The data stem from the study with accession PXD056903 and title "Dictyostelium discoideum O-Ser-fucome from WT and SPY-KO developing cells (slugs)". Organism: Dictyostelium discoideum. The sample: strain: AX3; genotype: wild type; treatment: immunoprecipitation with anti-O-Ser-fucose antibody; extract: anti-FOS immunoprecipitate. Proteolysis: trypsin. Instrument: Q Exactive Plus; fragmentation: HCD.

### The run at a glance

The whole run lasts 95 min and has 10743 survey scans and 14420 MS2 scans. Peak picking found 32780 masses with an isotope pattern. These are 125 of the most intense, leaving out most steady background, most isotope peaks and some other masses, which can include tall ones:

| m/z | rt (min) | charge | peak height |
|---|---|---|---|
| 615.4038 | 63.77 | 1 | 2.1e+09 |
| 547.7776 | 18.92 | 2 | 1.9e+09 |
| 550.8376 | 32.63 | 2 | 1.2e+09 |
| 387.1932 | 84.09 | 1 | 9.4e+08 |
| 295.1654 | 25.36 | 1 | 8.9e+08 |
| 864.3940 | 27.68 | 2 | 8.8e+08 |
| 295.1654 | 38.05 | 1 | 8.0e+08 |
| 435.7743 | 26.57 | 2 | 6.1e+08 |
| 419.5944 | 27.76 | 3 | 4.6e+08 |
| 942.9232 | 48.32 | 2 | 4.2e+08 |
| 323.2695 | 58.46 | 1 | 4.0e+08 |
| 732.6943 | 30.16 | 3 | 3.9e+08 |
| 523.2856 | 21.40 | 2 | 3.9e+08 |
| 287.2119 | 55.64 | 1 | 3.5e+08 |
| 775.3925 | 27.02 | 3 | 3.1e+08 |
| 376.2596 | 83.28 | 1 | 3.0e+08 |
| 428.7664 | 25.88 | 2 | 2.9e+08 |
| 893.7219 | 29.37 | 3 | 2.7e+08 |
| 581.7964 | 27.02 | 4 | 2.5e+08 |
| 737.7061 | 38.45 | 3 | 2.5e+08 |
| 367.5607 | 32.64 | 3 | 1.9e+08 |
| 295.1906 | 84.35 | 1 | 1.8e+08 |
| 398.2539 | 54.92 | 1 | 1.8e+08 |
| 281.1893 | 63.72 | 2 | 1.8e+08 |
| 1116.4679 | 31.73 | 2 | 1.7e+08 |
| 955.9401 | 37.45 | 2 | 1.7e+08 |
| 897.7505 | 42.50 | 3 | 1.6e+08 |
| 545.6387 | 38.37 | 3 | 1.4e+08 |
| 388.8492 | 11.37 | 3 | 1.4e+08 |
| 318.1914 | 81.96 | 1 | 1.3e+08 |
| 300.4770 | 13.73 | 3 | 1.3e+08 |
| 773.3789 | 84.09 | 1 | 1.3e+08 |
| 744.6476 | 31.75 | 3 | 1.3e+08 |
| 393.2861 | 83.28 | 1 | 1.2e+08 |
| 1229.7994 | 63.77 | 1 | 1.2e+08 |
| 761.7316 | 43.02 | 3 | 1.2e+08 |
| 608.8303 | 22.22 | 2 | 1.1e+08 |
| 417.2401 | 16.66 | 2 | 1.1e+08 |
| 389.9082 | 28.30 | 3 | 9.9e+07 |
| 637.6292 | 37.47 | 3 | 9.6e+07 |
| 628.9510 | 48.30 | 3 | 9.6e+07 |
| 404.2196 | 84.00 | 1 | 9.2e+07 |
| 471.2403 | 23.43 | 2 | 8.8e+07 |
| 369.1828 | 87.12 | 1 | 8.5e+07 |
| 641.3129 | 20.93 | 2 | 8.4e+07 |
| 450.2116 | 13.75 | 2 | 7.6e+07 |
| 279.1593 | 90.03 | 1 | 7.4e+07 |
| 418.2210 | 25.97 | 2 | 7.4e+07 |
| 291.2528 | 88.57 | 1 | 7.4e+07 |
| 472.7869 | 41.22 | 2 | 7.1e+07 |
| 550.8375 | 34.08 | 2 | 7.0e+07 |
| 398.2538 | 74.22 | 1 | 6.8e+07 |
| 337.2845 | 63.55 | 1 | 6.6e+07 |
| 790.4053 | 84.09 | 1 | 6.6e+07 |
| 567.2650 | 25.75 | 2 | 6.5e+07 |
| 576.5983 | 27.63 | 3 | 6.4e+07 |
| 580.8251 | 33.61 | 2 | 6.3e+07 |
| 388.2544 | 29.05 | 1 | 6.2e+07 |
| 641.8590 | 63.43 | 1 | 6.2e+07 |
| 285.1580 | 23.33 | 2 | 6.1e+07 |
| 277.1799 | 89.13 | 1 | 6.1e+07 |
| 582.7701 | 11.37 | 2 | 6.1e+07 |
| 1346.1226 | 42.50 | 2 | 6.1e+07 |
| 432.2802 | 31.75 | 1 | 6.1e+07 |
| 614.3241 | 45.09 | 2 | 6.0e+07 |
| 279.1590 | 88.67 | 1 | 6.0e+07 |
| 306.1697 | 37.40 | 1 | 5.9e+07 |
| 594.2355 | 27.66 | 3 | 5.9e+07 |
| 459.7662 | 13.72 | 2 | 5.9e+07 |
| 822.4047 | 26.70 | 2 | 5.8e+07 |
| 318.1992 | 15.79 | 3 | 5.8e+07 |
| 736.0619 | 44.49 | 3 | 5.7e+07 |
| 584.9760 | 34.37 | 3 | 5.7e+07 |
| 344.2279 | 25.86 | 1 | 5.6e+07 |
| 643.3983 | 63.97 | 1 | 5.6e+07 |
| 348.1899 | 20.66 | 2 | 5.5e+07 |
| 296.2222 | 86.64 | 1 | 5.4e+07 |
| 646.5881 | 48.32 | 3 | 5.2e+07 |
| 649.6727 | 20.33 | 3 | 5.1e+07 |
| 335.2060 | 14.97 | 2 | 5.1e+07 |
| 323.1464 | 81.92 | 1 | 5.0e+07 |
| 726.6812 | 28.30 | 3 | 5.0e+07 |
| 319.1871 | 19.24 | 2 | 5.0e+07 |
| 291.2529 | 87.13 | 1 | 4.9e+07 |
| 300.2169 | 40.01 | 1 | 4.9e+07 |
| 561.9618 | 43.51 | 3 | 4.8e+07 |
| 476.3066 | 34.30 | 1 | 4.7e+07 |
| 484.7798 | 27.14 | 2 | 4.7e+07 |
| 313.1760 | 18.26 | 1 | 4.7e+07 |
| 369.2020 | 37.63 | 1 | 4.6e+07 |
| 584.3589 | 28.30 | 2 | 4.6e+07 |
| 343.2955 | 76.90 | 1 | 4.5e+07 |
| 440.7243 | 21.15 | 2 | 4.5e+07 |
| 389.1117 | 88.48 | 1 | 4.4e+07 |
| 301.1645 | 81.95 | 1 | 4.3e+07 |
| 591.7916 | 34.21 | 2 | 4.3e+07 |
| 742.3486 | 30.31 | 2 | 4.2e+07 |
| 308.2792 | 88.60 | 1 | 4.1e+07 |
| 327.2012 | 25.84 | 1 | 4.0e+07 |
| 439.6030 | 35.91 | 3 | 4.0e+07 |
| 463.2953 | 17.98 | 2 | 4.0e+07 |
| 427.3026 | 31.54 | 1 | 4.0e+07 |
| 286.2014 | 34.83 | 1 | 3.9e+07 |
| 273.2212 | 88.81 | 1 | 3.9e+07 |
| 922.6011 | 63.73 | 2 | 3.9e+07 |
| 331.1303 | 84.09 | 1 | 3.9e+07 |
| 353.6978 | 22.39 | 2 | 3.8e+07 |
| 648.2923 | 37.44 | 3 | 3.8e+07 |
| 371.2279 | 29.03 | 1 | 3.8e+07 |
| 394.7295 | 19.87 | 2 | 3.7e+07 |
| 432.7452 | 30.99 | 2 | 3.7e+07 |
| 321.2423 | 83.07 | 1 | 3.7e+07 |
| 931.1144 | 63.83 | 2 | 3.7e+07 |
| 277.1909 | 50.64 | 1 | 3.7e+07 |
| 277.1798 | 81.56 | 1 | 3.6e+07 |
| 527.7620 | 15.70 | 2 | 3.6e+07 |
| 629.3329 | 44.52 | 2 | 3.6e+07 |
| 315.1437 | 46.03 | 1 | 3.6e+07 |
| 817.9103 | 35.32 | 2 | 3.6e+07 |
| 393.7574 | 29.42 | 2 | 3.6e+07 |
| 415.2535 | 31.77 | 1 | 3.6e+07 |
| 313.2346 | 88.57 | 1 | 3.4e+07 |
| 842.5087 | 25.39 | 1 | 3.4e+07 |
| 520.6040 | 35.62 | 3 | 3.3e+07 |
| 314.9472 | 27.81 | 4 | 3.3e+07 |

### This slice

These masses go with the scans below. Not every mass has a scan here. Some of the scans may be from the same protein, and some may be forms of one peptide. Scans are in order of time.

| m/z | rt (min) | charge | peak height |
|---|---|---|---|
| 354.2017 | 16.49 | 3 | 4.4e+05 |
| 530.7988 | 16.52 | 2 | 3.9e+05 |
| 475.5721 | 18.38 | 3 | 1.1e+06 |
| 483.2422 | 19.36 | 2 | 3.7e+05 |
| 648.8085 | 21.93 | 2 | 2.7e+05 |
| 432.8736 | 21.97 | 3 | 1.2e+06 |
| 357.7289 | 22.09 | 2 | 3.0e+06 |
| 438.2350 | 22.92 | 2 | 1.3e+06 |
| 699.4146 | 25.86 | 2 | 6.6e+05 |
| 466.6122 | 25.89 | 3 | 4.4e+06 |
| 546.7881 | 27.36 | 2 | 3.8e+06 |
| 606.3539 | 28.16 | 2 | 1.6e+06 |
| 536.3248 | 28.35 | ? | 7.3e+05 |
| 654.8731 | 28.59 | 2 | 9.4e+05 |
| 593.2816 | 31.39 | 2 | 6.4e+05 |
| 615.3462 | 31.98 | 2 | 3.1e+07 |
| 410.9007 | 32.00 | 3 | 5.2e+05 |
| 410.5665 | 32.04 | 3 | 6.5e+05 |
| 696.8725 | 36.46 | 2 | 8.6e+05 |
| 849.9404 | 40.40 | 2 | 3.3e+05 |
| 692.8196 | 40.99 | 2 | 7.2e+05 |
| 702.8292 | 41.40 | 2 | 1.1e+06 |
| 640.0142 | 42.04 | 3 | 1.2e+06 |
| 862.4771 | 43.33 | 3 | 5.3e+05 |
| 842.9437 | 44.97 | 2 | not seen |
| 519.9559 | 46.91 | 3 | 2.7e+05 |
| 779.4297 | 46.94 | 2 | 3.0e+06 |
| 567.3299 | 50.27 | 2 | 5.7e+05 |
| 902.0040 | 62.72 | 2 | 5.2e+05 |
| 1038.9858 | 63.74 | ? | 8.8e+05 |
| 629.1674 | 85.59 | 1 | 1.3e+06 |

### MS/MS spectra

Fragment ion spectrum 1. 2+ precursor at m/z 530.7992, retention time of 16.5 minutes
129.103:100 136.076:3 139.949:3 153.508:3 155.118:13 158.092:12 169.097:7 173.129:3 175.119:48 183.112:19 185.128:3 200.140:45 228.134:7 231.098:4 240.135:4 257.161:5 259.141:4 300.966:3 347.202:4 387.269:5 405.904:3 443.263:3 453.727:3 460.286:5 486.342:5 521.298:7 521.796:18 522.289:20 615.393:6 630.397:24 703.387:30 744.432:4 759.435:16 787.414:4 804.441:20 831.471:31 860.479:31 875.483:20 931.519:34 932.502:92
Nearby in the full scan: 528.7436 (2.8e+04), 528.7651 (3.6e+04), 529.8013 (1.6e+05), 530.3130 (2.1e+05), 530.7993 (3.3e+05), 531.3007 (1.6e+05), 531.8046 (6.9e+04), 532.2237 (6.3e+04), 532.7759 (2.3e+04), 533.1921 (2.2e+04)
Annotation: y1 +R 175.119, y3 +LV 387.269, y4 +V 486.342, y6 +GC[Carbamidomethyl] 703.387, y7 +T 804.441, y8 +A 875.483, y9 +G 932.502, b3 +KGA 257.161, b8 787.414, y1-NH3 158.092, b2-NH3 169.097, b3-NH3 240.135, p-H2O(2+) 521.796, p-NH3(2+) 522.289
Best candidate: KGATGC[Carbamidomethyl]VLVR
Posterior probability: 99%
Protein: Profilin-1 (proA, P26199)

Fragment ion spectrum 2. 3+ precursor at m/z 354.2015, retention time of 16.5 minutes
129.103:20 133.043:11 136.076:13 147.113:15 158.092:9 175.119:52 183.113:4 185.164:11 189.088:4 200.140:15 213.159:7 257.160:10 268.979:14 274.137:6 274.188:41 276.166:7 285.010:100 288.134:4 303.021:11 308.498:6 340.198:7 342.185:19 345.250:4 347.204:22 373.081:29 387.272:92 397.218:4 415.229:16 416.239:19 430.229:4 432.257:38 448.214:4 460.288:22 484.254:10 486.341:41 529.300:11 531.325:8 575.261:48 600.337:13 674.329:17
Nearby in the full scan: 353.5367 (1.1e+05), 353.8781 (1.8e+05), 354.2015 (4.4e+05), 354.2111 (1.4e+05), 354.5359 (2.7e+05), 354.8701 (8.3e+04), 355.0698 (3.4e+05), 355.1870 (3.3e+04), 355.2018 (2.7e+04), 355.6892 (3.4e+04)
Same neutral mass as scan 1, at another charge and at about the same time. Recurring here: scan 1's b3, y1, y3 and y4.
Annotation: y1 +R 175.119, y2 +V 274.188, y3 +L 387.272, y4 +V 486.341, b3 +KGA 257.160, b5 +TG 415.229, b6 +C[Carbamidomethyl] 575.261, b6(2+) 288.134, b7 +V 674.329, y1-NH3 158.092, b4-H2O 340.198, b5-H2O 397.218, internal VL-CO 185.164, internal VL 213.159, imm. C(cam) 133.043
Best candidate: KGATGC[Carbamidomethyl]VLVR
Posterior probability: 98%
Protein: Profilin-1 (proA, P26199)

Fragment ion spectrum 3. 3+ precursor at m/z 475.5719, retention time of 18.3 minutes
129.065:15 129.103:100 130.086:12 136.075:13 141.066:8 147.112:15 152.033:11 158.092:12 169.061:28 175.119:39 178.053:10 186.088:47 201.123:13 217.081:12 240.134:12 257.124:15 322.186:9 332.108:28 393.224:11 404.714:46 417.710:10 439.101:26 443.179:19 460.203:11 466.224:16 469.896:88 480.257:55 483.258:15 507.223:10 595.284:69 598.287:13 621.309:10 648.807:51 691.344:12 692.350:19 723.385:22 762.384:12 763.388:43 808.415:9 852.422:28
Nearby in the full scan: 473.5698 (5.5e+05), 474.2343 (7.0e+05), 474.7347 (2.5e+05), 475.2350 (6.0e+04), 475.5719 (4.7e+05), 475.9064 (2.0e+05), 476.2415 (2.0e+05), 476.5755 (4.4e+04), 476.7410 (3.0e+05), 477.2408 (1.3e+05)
Annotation: y1 +R 175.119, y2 +F 322.186, y3 +A 393.224, y4 +S 480.257, y5 +D 595.284, y6 +K 723.385, y7 +E 852.422, y8(2+) +I 483.258, y10(2+) +DD 598.287, y11(2+) +T 648.807, b4 460.203, y1-NH3 158.092, y7-H2O(2+) 417.710, b4-NH3 443.179, p-NH3(3+) 469.896, internal TD 217.081, internal TDD 332.108
Best candidate: KTDDIEKDSAFR
Posterior probability: 99%
Protein: Transportin (tnpo, Q55CQ7)

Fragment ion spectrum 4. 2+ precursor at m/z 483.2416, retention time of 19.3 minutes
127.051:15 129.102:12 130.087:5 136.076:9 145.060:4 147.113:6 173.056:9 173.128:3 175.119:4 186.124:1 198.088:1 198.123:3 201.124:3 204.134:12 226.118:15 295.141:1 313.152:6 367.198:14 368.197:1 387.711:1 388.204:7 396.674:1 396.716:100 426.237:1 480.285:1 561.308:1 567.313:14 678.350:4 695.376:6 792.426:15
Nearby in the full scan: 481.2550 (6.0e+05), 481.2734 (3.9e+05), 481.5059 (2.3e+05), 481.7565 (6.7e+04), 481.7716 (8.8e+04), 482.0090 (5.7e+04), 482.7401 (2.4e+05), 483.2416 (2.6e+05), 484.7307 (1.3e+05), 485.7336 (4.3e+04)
Annotation: y1 +K 147.113, y2 +G 204.134, y3 +Y 367.198, y4 +I 480.285, y5 +S 567.313, y6 +Q 695.376, y7 +P 792.426, y7(2+) 396.716, b2 +GD 173.056, y1-H2O 129.102, y1-NH3 130.087, y2-H2O 186.124, y6-NH3 678.350, y7-H2O(2+) 387.711, y7-NH3(2+) 388.204, a2 145.060, internal SI-CO 173.128, internal PQ-CO 198.123, internal SI 201.124, internal PQ 226.118, internal PQS-H2O 295.141, internal PQS 313.152, internal PQSI 426.237, imm. Y 136.076
Best candidate: GDPQSIYGK with an M+1 precursor
Posterior probability: 99%
Protein: Profilin-1 (proA, P26199)

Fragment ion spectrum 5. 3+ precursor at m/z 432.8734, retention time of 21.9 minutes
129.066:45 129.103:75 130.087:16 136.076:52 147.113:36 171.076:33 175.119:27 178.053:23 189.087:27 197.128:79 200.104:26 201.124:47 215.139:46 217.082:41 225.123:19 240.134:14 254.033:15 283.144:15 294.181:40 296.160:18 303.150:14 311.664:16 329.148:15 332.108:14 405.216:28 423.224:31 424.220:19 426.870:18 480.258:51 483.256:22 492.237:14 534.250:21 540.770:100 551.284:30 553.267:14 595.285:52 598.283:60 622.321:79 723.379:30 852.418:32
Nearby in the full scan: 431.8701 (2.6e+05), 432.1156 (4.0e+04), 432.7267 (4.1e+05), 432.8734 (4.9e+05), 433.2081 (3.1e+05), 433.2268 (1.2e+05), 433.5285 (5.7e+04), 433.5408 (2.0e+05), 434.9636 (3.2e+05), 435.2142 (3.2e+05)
Relative to scan 3, this peptide measures about 128.10 Da lighter. Shared peaks include that scan's y1, y4, y5, y6, y7, y8(2+) and y10(2+). Shifted by that mass: that scan's b4 to 332.108 (b3 here).
Annotation: y1 +R 175.119, y4 +SAF 480.258, y5 +D 595.285, y6 +K 723.379, y7 +E 852.418, y8(2+) +I 483.256, y9(2+) +D 540.770, y10(2+) +D 598.283, b2 +TD 217.082, b3 +D 332.108, a2 189.087, p-H2O(3+) 426.870
Best candidate: TDDIEKDSAFR
Posterior probability: 99%
Protein: Transportin (tnpo, Q55CQ7)

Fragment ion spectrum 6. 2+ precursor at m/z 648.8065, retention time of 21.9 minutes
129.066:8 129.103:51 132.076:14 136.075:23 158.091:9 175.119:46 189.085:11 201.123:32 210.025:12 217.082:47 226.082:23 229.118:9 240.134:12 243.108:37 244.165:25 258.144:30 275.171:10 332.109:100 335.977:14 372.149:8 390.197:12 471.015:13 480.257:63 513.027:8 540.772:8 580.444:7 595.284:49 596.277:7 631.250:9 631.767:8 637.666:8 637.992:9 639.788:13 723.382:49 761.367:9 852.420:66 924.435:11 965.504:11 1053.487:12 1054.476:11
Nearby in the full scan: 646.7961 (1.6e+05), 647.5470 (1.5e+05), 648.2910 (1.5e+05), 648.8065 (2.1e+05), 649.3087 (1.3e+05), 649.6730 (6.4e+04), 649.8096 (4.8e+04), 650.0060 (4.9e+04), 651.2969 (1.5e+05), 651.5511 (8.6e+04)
The same neutral mass as scan 5, at another charge and at about the same time. Recurring here: that scan's b2, b3, y1, y4, y5, y6, y7 and y9(2+).
Annotation: y1 +R 175.119, y4 +SAF 480.257, y5 +D 595.284, y6 +K 723.382, y7 +E 852.420, y8 +I 965.504, y9(2+) +D 540.772, b2 +TD 217.082, b3 +D 332.109, y1-NH3 158.091, a2 189.085, internal DI-CO 201.123, internal DI 229.118, internal EK-H2O 240.134, internal EK 258.144
Best candidate: TDDIEKDSAFR
Posterior probability: 99%
Protein: Transportin (tnpo, Q55CQ7)

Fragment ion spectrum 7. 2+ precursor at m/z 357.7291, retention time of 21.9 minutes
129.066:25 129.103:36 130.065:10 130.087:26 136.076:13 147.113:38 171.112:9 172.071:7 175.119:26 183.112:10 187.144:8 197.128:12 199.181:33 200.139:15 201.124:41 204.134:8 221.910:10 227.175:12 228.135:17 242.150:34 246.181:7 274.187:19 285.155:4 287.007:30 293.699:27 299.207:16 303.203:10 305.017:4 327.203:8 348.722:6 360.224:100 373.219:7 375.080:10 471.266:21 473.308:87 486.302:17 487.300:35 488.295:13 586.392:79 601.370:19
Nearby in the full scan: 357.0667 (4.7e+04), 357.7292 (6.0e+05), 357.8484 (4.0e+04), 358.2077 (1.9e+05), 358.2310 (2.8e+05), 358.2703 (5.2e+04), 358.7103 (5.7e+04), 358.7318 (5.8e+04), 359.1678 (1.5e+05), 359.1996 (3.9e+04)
Annotation: y1 +K 147.113, y2 +V 246.181, y3 +G 303.203, y4 +G 360.224, y5 +I 473.308, y6 +L 586.392, y6(2+) 293.699, b2 +GA 129.066, b3 +L 242.150, y1-H2O 129.103, y1-NH3 130.087, p-H2O(2+) 348.722, internal IG 171.112, internal LI-CO 199.181, internal LI 227.175, internal IGG 228.135, internal IGGV 327.203
Best candidate: GALIGGVK
Posterior probability: 95%
Protein: Profilin-1 (proA, P26199)

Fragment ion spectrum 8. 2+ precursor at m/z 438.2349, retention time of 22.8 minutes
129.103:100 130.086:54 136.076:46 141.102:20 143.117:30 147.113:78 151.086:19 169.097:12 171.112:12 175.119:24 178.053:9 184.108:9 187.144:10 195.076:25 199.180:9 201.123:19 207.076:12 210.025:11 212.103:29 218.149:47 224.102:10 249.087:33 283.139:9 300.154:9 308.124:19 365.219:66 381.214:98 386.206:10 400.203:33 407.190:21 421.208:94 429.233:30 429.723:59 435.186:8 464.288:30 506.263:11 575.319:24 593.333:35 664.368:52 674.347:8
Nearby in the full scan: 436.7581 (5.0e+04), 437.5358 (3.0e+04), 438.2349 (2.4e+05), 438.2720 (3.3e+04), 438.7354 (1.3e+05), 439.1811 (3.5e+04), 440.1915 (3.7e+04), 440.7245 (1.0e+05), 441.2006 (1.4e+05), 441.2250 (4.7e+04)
Annotation: y1 +K 147.113, y2 +A 218.149, y3 +F 365.219, y4 +V 464.288, y5 +E 593.333, y6 +A 664.368, y7(2+) +P 381.214, b2 +NP 212.103, b3 +A 283.139, y1-H2O 129.103, y1-NH3 130.086, y2-NH3 201.123, y5-H2O 575.319, b2-NH3 195.076, a2 184.108, p-H2O(2+) 429.233, p-NH3(2+) 429.723, internal PA-CO 141.102, internal PA 169.097, internal AEV 300.154
Best candidate: NPAEVFAK
Posterior probability: 99%
Protein: Profilin-1 (proA, P26199)

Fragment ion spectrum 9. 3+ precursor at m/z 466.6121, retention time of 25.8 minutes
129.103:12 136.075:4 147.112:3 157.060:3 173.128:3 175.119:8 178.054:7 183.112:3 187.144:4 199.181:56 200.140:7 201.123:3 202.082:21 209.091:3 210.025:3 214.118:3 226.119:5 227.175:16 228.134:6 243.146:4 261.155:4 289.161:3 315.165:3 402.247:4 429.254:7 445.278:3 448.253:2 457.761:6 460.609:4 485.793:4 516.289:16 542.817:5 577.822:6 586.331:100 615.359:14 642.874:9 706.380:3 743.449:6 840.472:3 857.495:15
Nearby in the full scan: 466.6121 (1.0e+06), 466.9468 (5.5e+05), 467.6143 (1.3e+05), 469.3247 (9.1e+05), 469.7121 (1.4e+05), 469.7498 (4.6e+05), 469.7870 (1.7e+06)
Annotation: y1 +R 175.119, y2 +N 289.161, y3 +L 402.247, y4 +N 516.289, y5 +V 615.359, y6 +K 743.449, y7 +N 857.495, y7(2+) 429.254, y8(2+) +I 485.793, y9(2+) +N 542.817, y10(2+) +S 586.331, y11(2+) +I 642.874, b2 +LI 227.175, y7-NH3 840.472, y10-NH3(2+) 577.822, a2 199.181, p-H2O(3+) 460.609, internal IS-CO 173.128, internal IS-H2O 183.112, internal NI-CO 200.140, internal IS 201.123, internal SN 202.082, internal VN 214.118, internal NI 228.134, internal NK 243.146, internal ISN 315.165
Best candidate: LISNINKVNLNR
Posterior probability: 99%
Protein: Transportin (tnpo, Q55CQ7)

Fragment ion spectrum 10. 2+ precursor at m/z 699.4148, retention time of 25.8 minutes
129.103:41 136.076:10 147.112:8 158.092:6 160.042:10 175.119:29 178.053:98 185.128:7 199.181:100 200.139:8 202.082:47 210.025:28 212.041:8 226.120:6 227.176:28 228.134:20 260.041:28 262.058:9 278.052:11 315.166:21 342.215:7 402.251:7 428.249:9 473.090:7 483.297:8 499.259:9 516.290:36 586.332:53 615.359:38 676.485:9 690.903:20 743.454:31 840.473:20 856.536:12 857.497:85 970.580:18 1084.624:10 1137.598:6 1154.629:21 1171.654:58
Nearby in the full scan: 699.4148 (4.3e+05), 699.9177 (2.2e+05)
The same neutral mass as scan 9, at another charge and at about the same time. Shared peaks include scan 9's b2, y1, y3, y4, y5, y6, y7 and y10(2+).
Annotation: y1 +R 175.119, y3 +LN 402.251, y4 +N 516.290, y5 +V 615.359, y6 +K 743.454, y7 +N 857.497, y8 +I 970.580, y9 +N 1084.624, y10 +S 1171.654, y10(2+) 586.332, b2 +LI 227.176, b4 +SN 428.249, y1-NH3 158.092, y4-NH3 499.259, y7-NH3 840.473, y10-NH3 1154.629, a2 199.181, p-NH3(2+) 690.903, internal NI-CO 200.139, internal SN 202.082, internal NI 228.134, internal ISN 315.166, internal NKV 342.215
Best candidate: LISNINKVNLNR
Posterior probability: 99%
Protein: Transportin (tnpo, Q55CQ7)

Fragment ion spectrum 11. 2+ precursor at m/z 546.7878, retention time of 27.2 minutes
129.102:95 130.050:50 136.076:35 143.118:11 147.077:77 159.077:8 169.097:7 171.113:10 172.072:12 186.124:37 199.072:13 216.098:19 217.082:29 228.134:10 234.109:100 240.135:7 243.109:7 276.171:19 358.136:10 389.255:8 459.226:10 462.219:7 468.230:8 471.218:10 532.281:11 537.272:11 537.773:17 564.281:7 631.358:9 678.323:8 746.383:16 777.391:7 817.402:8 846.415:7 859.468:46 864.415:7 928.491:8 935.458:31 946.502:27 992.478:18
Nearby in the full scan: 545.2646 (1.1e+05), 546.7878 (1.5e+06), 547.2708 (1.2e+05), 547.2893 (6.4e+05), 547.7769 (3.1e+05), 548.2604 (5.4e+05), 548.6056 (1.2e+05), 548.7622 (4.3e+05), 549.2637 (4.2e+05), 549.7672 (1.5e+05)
Annotation: y1 +Q 147.077, y2 +S 234.109, y4 +DI 462.219, y7 +LNQ 817.402, b2 +FK 276.171, b3 +L 389.255, b5 +NQ 631.358, b6 +D 746.383, b7 +I 859.468, b8 +S 946.502, y1-NH3 130.050, y2-H2O 216.098, y2-NH3 217.082, b8-H2O 928.491, internal LN 228.134, internal NQ 243.109, internal NQD 358.136, internal LNQD 471.218
Best candidate: FKLNQDISQ
Posterior probability: 99%
Protein: Transportin (tnpo, Q55CQ7)

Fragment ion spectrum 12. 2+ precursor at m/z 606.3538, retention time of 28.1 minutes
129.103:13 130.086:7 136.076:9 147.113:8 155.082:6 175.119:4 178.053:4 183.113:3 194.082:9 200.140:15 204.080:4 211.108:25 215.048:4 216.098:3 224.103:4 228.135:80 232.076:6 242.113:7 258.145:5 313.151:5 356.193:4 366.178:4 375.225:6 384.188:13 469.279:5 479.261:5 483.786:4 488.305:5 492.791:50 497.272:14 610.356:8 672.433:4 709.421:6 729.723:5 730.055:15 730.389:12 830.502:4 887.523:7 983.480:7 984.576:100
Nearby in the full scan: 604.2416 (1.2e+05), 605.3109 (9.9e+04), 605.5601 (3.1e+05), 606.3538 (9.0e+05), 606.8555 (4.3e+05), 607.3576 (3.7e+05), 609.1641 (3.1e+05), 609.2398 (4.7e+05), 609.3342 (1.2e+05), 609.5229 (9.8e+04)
Annotation: y1 +K 147.113, y3 +VE 375.225, y4 +I 488.305, y6 +AL 672.433, y8 +SA 830.502, y9 +G 887.523, y10 +P 984.576, y10(2+) 492.791, b2 +VQ 228.135, y1-H2O 129.103, y1-NH3 130.086, y2-H2O 258.145, y10-H2O(2+) 483.786, b2-NH3 211.108, a2 200.140, internal PG 155.082, internal GSA 216.098, internal PGS-H2O 224.103, internal PGS 242.113, internal PGSA 313.151, internal PGSAA 384.188, internal PGSAAL 497.272
Best candidate: VQPGSAALIVEK
Posterior probability: 99%
Protein: Profilin-1 (proA, P26199)

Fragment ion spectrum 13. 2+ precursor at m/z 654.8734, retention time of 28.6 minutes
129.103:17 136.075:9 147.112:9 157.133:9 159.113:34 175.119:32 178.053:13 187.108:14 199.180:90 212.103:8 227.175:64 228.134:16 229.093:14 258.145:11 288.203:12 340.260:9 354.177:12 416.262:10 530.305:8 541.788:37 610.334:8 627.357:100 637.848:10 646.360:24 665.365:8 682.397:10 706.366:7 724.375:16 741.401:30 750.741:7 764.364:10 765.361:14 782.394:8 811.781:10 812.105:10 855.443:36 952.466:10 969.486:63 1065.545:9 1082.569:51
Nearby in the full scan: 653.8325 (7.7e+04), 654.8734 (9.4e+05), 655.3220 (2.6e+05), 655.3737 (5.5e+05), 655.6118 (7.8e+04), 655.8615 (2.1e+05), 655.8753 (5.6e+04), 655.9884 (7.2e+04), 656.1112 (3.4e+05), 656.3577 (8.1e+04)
Annotation: y1 +R 175.119, y2 +L 288.203, y4 +GA 416.262, y5 +N 530.305, y6 +P 627.357, y7 +N 741.401, y8 +N 855.443, y9 +N 969.486, y10 +I 1082.569, y10(2+) 541.788, b2 +LI 227.175, b3 +I 340.260, y6-NH3 610.334, y7-NH3 724.375, y9-NH3 952.466, y10-NH3 1065.545, b6-NH3 665.365, a2 199.180, p-NH3(2+) 646.360, internal NP 212.103, internal IN 228.134, internal NN 229.093
Best candidate: LIINNNPNGALR
Posterior probability: 99%
Protein: Transportin (tnpo, Q55CQ7)

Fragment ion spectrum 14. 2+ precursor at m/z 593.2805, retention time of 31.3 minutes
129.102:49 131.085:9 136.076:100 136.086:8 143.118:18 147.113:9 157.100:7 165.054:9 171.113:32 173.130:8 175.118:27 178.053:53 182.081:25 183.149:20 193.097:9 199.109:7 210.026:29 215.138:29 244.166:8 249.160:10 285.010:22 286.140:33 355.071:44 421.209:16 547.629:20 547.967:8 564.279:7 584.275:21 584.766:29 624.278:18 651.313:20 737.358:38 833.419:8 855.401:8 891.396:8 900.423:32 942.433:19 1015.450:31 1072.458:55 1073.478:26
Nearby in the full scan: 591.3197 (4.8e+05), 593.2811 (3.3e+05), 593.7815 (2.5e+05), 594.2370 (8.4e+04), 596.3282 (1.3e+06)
Annotation: y1 +Y 182.081, y5 624.278, y6 +L 737.358, y7 +Y 900.423, y8 +D 1015.450, y9 +G 1072.458, b2 +LG 171.113, b3 +D 286.140, b7 833.419, a2 143.118, p-H2O(2+) 584.275, p-NH3(2+) 584.766, imm. Y 136.076
Best candidate: LGDYLRDNGY
Posterior probability: 99%
Protein: Profilin-1 (proA, P26199)

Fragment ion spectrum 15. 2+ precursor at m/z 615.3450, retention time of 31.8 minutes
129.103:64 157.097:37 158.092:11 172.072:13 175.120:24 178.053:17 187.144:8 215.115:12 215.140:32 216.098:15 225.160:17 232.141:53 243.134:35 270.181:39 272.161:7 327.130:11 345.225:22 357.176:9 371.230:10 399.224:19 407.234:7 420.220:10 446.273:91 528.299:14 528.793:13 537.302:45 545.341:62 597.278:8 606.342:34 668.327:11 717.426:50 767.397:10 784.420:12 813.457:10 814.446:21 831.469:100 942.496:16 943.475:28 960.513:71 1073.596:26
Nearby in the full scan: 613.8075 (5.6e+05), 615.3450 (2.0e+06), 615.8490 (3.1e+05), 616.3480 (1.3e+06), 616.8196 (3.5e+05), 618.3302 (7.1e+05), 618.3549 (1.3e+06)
Annotation: y1 +R 175.120, y2 +G 232.141, y3 +I 345.225, y4 +T 446.273, y5 +V 545.341, y7 +TA 717.426, y8 +N 831.469, y9 +E 960.513, y10 +L 1073.596, y10(2+) 537.302, b2 +GV 157.097, b3 +L 270.181, b4 +E 399.224, b8 784.420, y1-NH3 158.092, y2-NH3 215.115, y8-H2O 813.457, y8-NH3 814.446, y8-H2O(2+) 407.234, y9-H2O 942.496, y10-H2O(2+) 528.299, y10-NH3(2+) 528.793, b7-NH3 668.327, b8-NH3 767.397, a2 129.103, a4 371.230, p-H2O(2+) 606.342, internal TI-CO 187.144, internal TI 215.140, internal NT 216.098, internal LE 243.134, internal TAV 272.161, internal LEN 357.176
Best candidate: GVLENTAVTIGR
Posterior probability: 99%
Protein: Transportin (tnpo, Q55CQ7)

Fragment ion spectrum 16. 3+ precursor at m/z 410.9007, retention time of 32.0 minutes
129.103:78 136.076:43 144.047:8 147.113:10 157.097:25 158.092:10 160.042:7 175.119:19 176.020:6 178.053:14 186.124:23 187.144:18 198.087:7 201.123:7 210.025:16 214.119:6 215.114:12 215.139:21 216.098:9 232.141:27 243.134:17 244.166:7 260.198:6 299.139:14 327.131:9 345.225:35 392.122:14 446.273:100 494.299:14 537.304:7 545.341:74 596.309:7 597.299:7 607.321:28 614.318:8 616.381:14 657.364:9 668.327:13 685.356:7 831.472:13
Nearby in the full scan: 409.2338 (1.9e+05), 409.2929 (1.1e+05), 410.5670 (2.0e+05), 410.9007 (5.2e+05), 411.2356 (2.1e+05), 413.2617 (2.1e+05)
Annotation: y1 +R 175.119, y2 +G 232.141, y3 +I 345.225, y4 +T 446.273, y5 +V 545.341, y6 +A 616.381, y8 +NT 831.472, y10(2+) +LE 537.304, b2 +GV 157.097, b6 614.318, b7 +A 685.356, y1-NH3 158.092, y2-NH3 215.114, b6-H2O 596.309, b7-NH3 668.327, a2 129.103, internal TI-CO 187.144, internal NT-H2O 198.087, internal VT 201.123, internal TI 215.139, internal NT 216.098, internal LE 243.134
Best candidate: GVLENTAVTIGR with an M+1 precursor
Posterior probability: 99%
Protein: Transportin (tnpo, Q55CQ7)

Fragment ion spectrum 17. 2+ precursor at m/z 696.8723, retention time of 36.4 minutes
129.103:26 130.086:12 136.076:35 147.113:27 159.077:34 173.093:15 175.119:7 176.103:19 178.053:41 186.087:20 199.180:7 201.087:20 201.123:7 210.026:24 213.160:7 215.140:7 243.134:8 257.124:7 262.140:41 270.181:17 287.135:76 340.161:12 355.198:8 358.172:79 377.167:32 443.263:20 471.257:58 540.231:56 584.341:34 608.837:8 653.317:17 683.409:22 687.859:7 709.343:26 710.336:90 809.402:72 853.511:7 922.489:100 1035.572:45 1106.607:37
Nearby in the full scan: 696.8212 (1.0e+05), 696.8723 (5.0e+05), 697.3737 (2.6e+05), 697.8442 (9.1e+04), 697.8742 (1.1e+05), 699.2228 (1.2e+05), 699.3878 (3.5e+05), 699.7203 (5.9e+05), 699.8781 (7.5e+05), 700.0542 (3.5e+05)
Annotation: y1 +K 147.113, y2 +D 262.140, y3 +D 377.167, y4 +Y 540.231, y5 +I 653.317, y6 +G 710.336, y7 +V 809.402, y8 +I 922.489, y9 +I 1035.572, y10 +A 1106.607, b2 +TG 159.077, b3 +Q 287.135, b4 +A 358.172, b5 +I 471.257, b6 +I 584.341, b7 +V 683.409, b9 +GI 853.511, y1-H2O 129.103, y1-NH3 130.086, y11-H2O(2+) 608.837, b4-H2O 340.161, a5 443.263, internal GQ 186.087, internal IV 213.160, internal GQA 257.124, internal IVG 270.181, imm. Y 136.076
Best candidate: TGQAIIVGIYDDK
Posterior probability: 99%
Protein: Profilin-1 (proA, P26199)

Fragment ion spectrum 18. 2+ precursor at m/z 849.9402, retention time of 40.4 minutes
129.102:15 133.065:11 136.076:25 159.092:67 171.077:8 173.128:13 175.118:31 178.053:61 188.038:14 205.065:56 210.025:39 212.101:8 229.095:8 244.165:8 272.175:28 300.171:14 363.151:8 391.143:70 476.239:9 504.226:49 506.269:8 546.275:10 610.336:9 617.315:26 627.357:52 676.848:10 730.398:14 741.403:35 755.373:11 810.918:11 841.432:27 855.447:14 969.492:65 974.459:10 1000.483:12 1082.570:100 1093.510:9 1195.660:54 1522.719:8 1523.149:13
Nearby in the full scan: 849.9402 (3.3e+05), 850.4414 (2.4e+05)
Relative to scan 13, the neutral mass is about 390.13 Da heavier. Recurring here: that scan's y1, y6, y7, y8, y9 and y10. Moved by the same mass: scan 13's b2 to 617.315 (b5 here), b3 to 730.398 (b6 here).
Annotation: y1 +R 175.118, y6 627.357, y7 +N 741.403, y8 +N 855.447, y9 +N 969.492, y10 +I 1082.570, y11 +I 1195.660, b2 +GM[Oxidation] 205.065, b3 +W 391.143, b4 +L 504.226, b5 +I 617.315, b6 +I 730.398, y6-NH3 610.336, a3 363.151, p-NH3(2+) 841.432, internal NN 229.095, internal WL-CO 272.175, internal WL 300.171, imm. W 159.092
Best candidate: GM[Oxidation]WLIINNNPNGALR
Posterior probability: 99%
Protein: Transportin (tnpo, Q55CQ7)

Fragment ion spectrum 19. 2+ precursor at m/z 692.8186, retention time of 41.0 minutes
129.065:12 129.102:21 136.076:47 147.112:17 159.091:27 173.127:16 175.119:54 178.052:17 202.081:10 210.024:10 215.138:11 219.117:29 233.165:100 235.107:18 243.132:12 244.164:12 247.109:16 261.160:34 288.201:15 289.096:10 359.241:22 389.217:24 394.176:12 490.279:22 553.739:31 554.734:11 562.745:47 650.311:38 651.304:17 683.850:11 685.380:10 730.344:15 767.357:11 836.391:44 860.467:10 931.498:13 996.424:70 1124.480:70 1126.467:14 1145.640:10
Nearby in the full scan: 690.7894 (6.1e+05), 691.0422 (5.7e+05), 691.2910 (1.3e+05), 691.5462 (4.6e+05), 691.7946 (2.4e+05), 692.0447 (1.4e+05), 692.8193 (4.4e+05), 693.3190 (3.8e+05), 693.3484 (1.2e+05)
Annotation: y1 +R 175.119, y2 +I 288.201, y3 +A 359.241, y4 +M 490.279, y5 +C[Carbamidomethyl] 650.311, y6 +W 836.391, y7 +C[Carbamidomethyl] 996.424, y8 +Q 1124.480, y8(2+) 562.745, b2 +FI 261.160, b3 +Q 389.217, a2 233.165, internal QC[Carbamidomethyl] 289.096, imm. W 159.091
Best candidate: FIQC[Carbamidomethyl]WC[Carbamidomethyl]MAIR
Posterior probability: 99%
Protein: Transportin (tnpo, Q55CQ7)

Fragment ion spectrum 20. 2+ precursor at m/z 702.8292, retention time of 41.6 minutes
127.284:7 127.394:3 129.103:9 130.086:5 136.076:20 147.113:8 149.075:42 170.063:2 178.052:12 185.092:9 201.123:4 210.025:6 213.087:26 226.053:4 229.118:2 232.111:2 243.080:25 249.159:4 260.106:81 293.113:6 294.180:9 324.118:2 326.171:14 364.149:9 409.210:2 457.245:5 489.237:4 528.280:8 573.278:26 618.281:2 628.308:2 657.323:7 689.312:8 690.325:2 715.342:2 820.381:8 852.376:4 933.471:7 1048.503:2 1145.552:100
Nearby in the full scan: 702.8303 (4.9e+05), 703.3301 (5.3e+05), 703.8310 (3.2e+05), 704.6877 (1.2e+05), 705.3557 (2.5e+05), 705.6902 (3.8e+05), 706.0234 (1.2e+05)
Annotation: y1 +K 147.113, y2 +F 294.180, y3 +Y 457.245, y4 +A 528.280, y5 +E 657.323, y6 +Y 820.381, y7 +L 933.471, y8 +D 1048.503, y9 +P 1145.552, y9(2+) 573.278, b2 +MQ 260.106, y1-H2O 129.103, y1-NH3 130.086, y10-H2O(2+) 628.308, b2-NH3 243.080, a2 232.111, internal PD-CO 185.092, internal DL-CO 201.123, internal PD 213.087, internal DL 229.118, internal YE 293.113, internal PDL 326.171, internal YEA 364.149, internal PDLY 489.237, internal PDLYE 618.281, internal PDLYEA 689.312, imm. Y 136.076
Best candidate: MQPDLYEAYFK
Posterior probability: 99%
Protein: Transportin (tnpo, Q55CQ7)

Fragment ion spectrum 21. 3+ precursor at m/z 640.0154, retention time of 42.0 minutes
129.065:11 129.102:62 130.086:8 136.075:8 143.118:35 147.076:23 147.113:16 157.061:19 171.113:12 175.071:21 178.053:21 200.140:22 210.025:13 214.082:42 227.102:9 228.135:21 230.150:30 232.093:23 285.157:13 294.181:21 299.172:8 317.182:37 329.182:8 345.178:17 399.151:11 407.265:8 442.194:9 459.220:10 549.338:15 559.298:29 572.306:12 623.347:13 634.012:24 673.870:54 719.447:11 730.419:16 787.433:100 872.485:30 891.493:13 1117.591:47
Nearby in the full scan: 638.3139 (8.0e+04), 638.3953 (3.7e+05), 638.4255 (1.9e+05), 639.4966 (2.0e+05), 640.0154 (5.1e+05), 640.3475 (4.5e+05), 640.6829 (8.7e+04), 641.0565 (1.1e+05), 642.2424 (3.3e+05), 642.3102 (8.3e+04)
Annotation: y1 +K 147.113, y2 +F 294.181, y3 +L 407.265, y5 +AA 549.338, y7 +GI 719.447, y9 +GD 891.493, y11 +PE 1117.591, y11(2+) 559.298, y12(2+) +K 623.347, y13(2+) +T 673.870, y14(2+) +I 730.419, y15(2+) +N 787.433, y17(2+) +GI 872.485, b2 +SS 175.071, b3 +G 232.093, b4 +I 345.178, b5 +N 459.220, b6 +I 572.306, y1-H2O 129.102, y1-NH3 130.086, b2-H2O 157.061, b3-H2O 214.082, b5-NH3 442.194, a2 147.076, a4 317.182, p-H2O(3+) 634.012, internal GI-CO 143.118, internal GI 171.113, internal IN-CO 200.140, internal PE 227.102, internal IN 228.135, internal TK 230.150, internal GIN 285.157, internal NIT 329.182, internal PEGD 399.151
Best candidate: SSGINITKPEGDGIAALFK
Posterior probability: 99%
Protein: Profilin-1 (proA, P26199)

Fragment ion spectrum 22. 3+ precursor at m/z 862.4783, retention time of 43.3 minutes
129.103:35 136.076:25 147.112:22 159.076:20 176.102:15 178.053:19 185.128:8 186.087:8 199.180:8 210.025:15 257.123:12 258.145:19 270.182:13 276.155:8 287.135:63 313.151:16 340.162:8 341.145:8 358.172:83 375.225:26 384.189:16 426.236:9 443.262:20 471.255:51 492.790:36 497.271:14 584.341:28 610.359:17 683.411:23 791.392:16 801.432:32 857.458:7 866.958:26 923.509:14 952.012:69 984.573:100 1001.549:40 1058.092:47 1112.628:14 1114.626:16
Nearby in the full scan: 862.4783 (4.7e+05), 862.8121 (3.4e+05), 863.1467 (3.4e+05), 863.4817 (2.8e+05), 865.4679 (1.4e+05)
Relative to scan 17, this peptide measures about 1192.68 Da heavier. Shared peaks include scan 17's b2, b3, b4, b5, b6, b7 and y1.
Annotation: y1 +K 147.112, y2 +E 276.155, y3 +V 375.225, y10 984.573, y10(2+) 492.790, y11 +Q 1112.628, y16(2+) 866.958, y17(2+) +I 923.509, y18(2+) +G 952.012, y19(2+) +V 1001.549, y20(2+) +I 1058.092, y21(2+) +I 1114.626, b2 +TG 159.076, b3 +Q 287.135, b4 +A 358.172, b5 +I 471.255, b6 +I 584.341, b7 +V 683.411, b15(2+) 801.432, y1-H2O 129.103, y2-H2O 258.145, b4-H2O 340.162, b4-NH3 341.145, a5 443.262, internal AI 185.128, internal GQ 186.087, internal GQA 257.123, internal IVG 270.182, internal PGSA 313.151, internal PGSAA 384.189, internal PGSAAL 497.271, imm. Y 136.076
Best candidate: TGQAIIVGIYDDKVQPGSAALIVEK
Posterior probability: 99%
Protein: Profilin-1 (proA, P26199)

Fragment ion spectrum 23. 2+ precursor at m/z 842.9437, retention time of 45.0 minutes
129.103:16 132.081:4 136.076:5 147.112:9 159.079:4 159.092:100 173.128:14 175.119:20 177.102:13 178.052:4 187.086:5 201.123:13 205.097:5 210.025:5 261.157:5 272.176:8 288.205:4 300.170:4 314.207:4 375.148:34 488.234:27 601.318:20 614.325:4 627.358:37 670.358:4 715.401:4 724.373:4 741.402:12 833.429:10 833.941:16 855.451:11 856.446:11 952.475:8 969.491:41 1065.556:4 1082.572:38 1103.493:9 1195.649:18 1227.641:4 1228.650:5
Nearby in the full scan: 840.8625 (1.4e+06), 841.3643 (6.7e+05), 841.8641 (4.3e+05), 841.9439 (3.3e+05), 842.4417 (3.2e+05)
Annotation: y1 +R 175.119, y2 +L 288.205, y6 627.358, y7 +N 741.402, y8 +N 855.451, y9 +N 969.491, y10 +I 1082.572, y11 +I 1195.649, b3 +GMW 375.148, b4 +L 488.234, b5 +I 601.318, y7-NH3 724.373, y10-NH3 1065.556, p-NH3(2+) 833.429, internal WL-CO 272.176, internal WL 300.170, imm. W 159.092
Best candidate: GMWLIINNNPNGALR with an M+2 precursor
Posterior probability: 99%
Protein: Transportin (tnpo, Q55CQ7)

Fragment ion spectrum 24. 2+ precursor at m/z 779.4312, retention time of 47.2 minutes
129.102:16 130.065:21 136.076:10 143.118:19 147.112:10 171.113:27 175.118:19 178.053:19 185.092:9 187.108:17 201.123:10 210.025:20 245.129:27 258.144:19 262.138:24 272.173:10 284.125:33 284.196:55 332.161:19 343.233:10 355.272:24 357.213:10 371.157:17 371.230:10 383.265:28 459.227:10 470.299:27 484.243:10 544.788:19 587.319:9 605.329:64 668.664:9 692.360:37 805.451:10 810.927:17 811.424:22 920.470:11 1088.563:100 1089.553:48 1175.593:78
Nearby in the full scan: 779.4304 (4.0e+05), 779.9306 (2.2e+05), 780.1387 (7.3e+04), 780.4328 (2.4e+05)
Annotation: y1 +K 147.112, y2 +D 262.138, y5 +PFV 605.329, y6 +S 692.360, y7 +I 805.451, y8 +D 920.470, y10 +PA 1088.563, y10(2+) 544.788, y11 +S 1175.593, b2 +LG 171.113, b3 +I 284.196, b4 +V 383.265, b5 +S 470.299, y1-H2O 129.102, y5-H2O 587.319, a2 143.118, a4 355.272, internal SP 185.092, internal VS 187.108, internal IS 201.123, internal PF 245.129, internal PAD 284.125, internal SPF 332.161, internal GIVS 357.213, internal SPAD 371.157, internal PFVD 459.227, internal PADIS 484.243
Best candidate: LGIVSPADISPFVDK
Posterior probability: 99%
Protein: Transportin (tnpo, Q55CQ7)

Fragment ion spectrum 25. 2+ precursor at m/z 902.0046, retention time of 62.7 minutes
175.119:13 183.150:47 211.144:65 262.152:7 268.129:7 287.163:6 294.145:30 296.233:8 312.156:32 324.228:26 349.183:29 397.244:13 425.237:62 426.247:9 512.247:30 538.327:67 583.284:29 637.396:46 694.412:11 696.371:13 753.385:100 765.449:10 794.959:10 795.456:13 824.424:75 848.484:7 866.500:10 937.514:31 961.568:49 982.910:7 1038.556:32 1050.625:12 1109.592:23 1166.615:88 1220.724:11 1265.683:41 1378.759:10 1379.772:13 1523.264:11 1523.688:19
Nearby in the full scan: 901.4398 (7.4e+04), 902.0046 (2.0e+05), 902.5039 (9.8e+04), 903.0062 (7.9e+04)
Annotation: y1 +R 175.119, y2 +S 262.152, y3 +S 349.183, y4 +Y 512.247, y5 +A 583.284, y6 +I 696.371, y7 +G 753.385, y8 +A 824.424, y9 +I 937.514, y10 +T 1038.556, y11 +A 1109.592, y12 +G 1166.615, y13 +V 1265.683, y14 +I 1378.759, y16(2+) +PI 794.959, b3 +[Acetyl]-ATP 312.156, b4 +I 425.237, b5 +I 538.327, b6 +V 637.396, b7 +G 694.412, b8 +A 765.449, b9 +T 866.500, b11 +IA 1050.625, b13 +GI 1220.724, b3-H2O 294.145, b9-H2O 848.484, b10-H2O 961.568, a4 397.244, internal PI-CO 183.150, internal PI 211.144, internal PII 324.228, y16(2+) 13C 795.456, y14 13C 1379.772
Best candidate: [Acetyl]-ATPIIVGATIAGIAYSSR
Posterior probability: 99%
Protein: Mitochondrial import inner membrane translocase subunit TIM14 (dnajc19, Q54QN1)

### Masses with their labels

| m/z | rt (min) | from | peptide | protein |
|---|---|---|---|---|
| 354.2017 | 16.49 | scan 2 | KGATGC[Carbamidomethyl]VLVR | proA |
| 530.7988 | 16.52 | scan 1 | KGATGC[Carbamidomethyl]VLVR | proA |
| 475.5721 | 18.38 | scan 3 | KTDDIEKDSAFR | tnpo |
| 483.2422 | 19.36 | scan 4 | GDPQSIYGK with an M+1 precursor | proA |
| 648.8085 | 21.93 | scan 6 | TDDIEKDSAFR | tnpo |
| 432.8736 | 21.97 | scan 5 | TDDIEKDSAFR | tnpo |
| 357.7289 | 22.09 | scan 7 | GALIGGVK | proA |
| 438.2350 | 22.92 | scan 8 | NPAEVFAK | proA |
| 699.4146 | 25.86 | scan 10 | LISNINKVNLNR | tnpo |
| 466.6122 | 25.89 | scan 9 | LISNINKVNLNR | tnpo |
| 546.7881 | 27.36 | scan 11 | FKLNQDISQ | tnpo |
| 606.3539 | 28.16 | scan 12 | VQPGSAALIVEK | proA |
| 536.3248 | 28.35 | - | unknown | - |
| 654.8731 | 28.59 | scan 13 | LIINNNPNGALR | tnpo |
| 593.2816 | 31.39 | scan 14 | LGDYLRDNGY | proA |
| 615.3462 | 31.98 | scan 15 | GVLENTAVTIGR | tnpo |
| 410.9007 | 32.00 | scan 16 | GVLENTAVTIGR with an M+1 precursor | tnpo |
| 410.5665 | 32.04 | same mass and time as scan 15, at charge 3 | GVLENTAVTIGR | tnpo |
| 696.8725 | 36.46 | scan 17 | TGQAIIVGIYDDK | proA |
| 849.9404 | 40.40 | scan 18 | GM[Oxidation]WLIINNNPNGALR | tnpo |
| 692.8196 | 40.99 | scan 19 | FIQC[Carbamidomethyl]WC[Carbamidomethyl]MAIR | tnpo |
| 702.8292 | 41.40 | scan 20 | MQPDLYEAYFK | tnpo |
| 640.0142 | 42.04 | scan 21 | SSGINITKPEGDGIAALFK | proA |
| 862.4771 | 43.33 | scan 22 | TGQAIIVGIYDDKVQPGSAALIVEK | proA |
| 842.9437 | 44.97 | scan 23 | GMWLIINNNPNGALR with an M+2 precursor | tnpo |
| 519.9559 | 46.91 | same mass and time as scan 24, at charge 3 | LGIVSPADISPFVDK | tnpo |
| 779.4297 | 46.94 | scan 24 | LGIVSPADISPFVDK | tnpo |
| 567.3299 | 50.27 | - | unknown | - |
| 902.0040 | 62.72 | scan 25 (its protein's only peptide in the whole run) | [Acetyl]-ATPIIVGATIAGIAYSSR | dnajc19 (rests on one peptide) |
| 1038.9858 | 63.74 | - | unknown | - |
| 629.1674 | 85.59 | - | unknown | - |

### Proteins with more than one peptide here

- Scans 1, 2, 4, 7, 8, 12, 14, 17, 21 and 22: 9 peptides of Profilin-1 (proA, P26199). These scans cover residues 33-67 and 73-126 of its 126 residues.
- Scans 3, 5, 6, 9, 10, 11, 13, 15, 16, 18, 19, 20, 23 and 24: 10 peptides of Transportin (tnpo, Q55CQ7). These scans cover residues 790-838, 840-866, 881-891 and 923-931 of its 931 residues.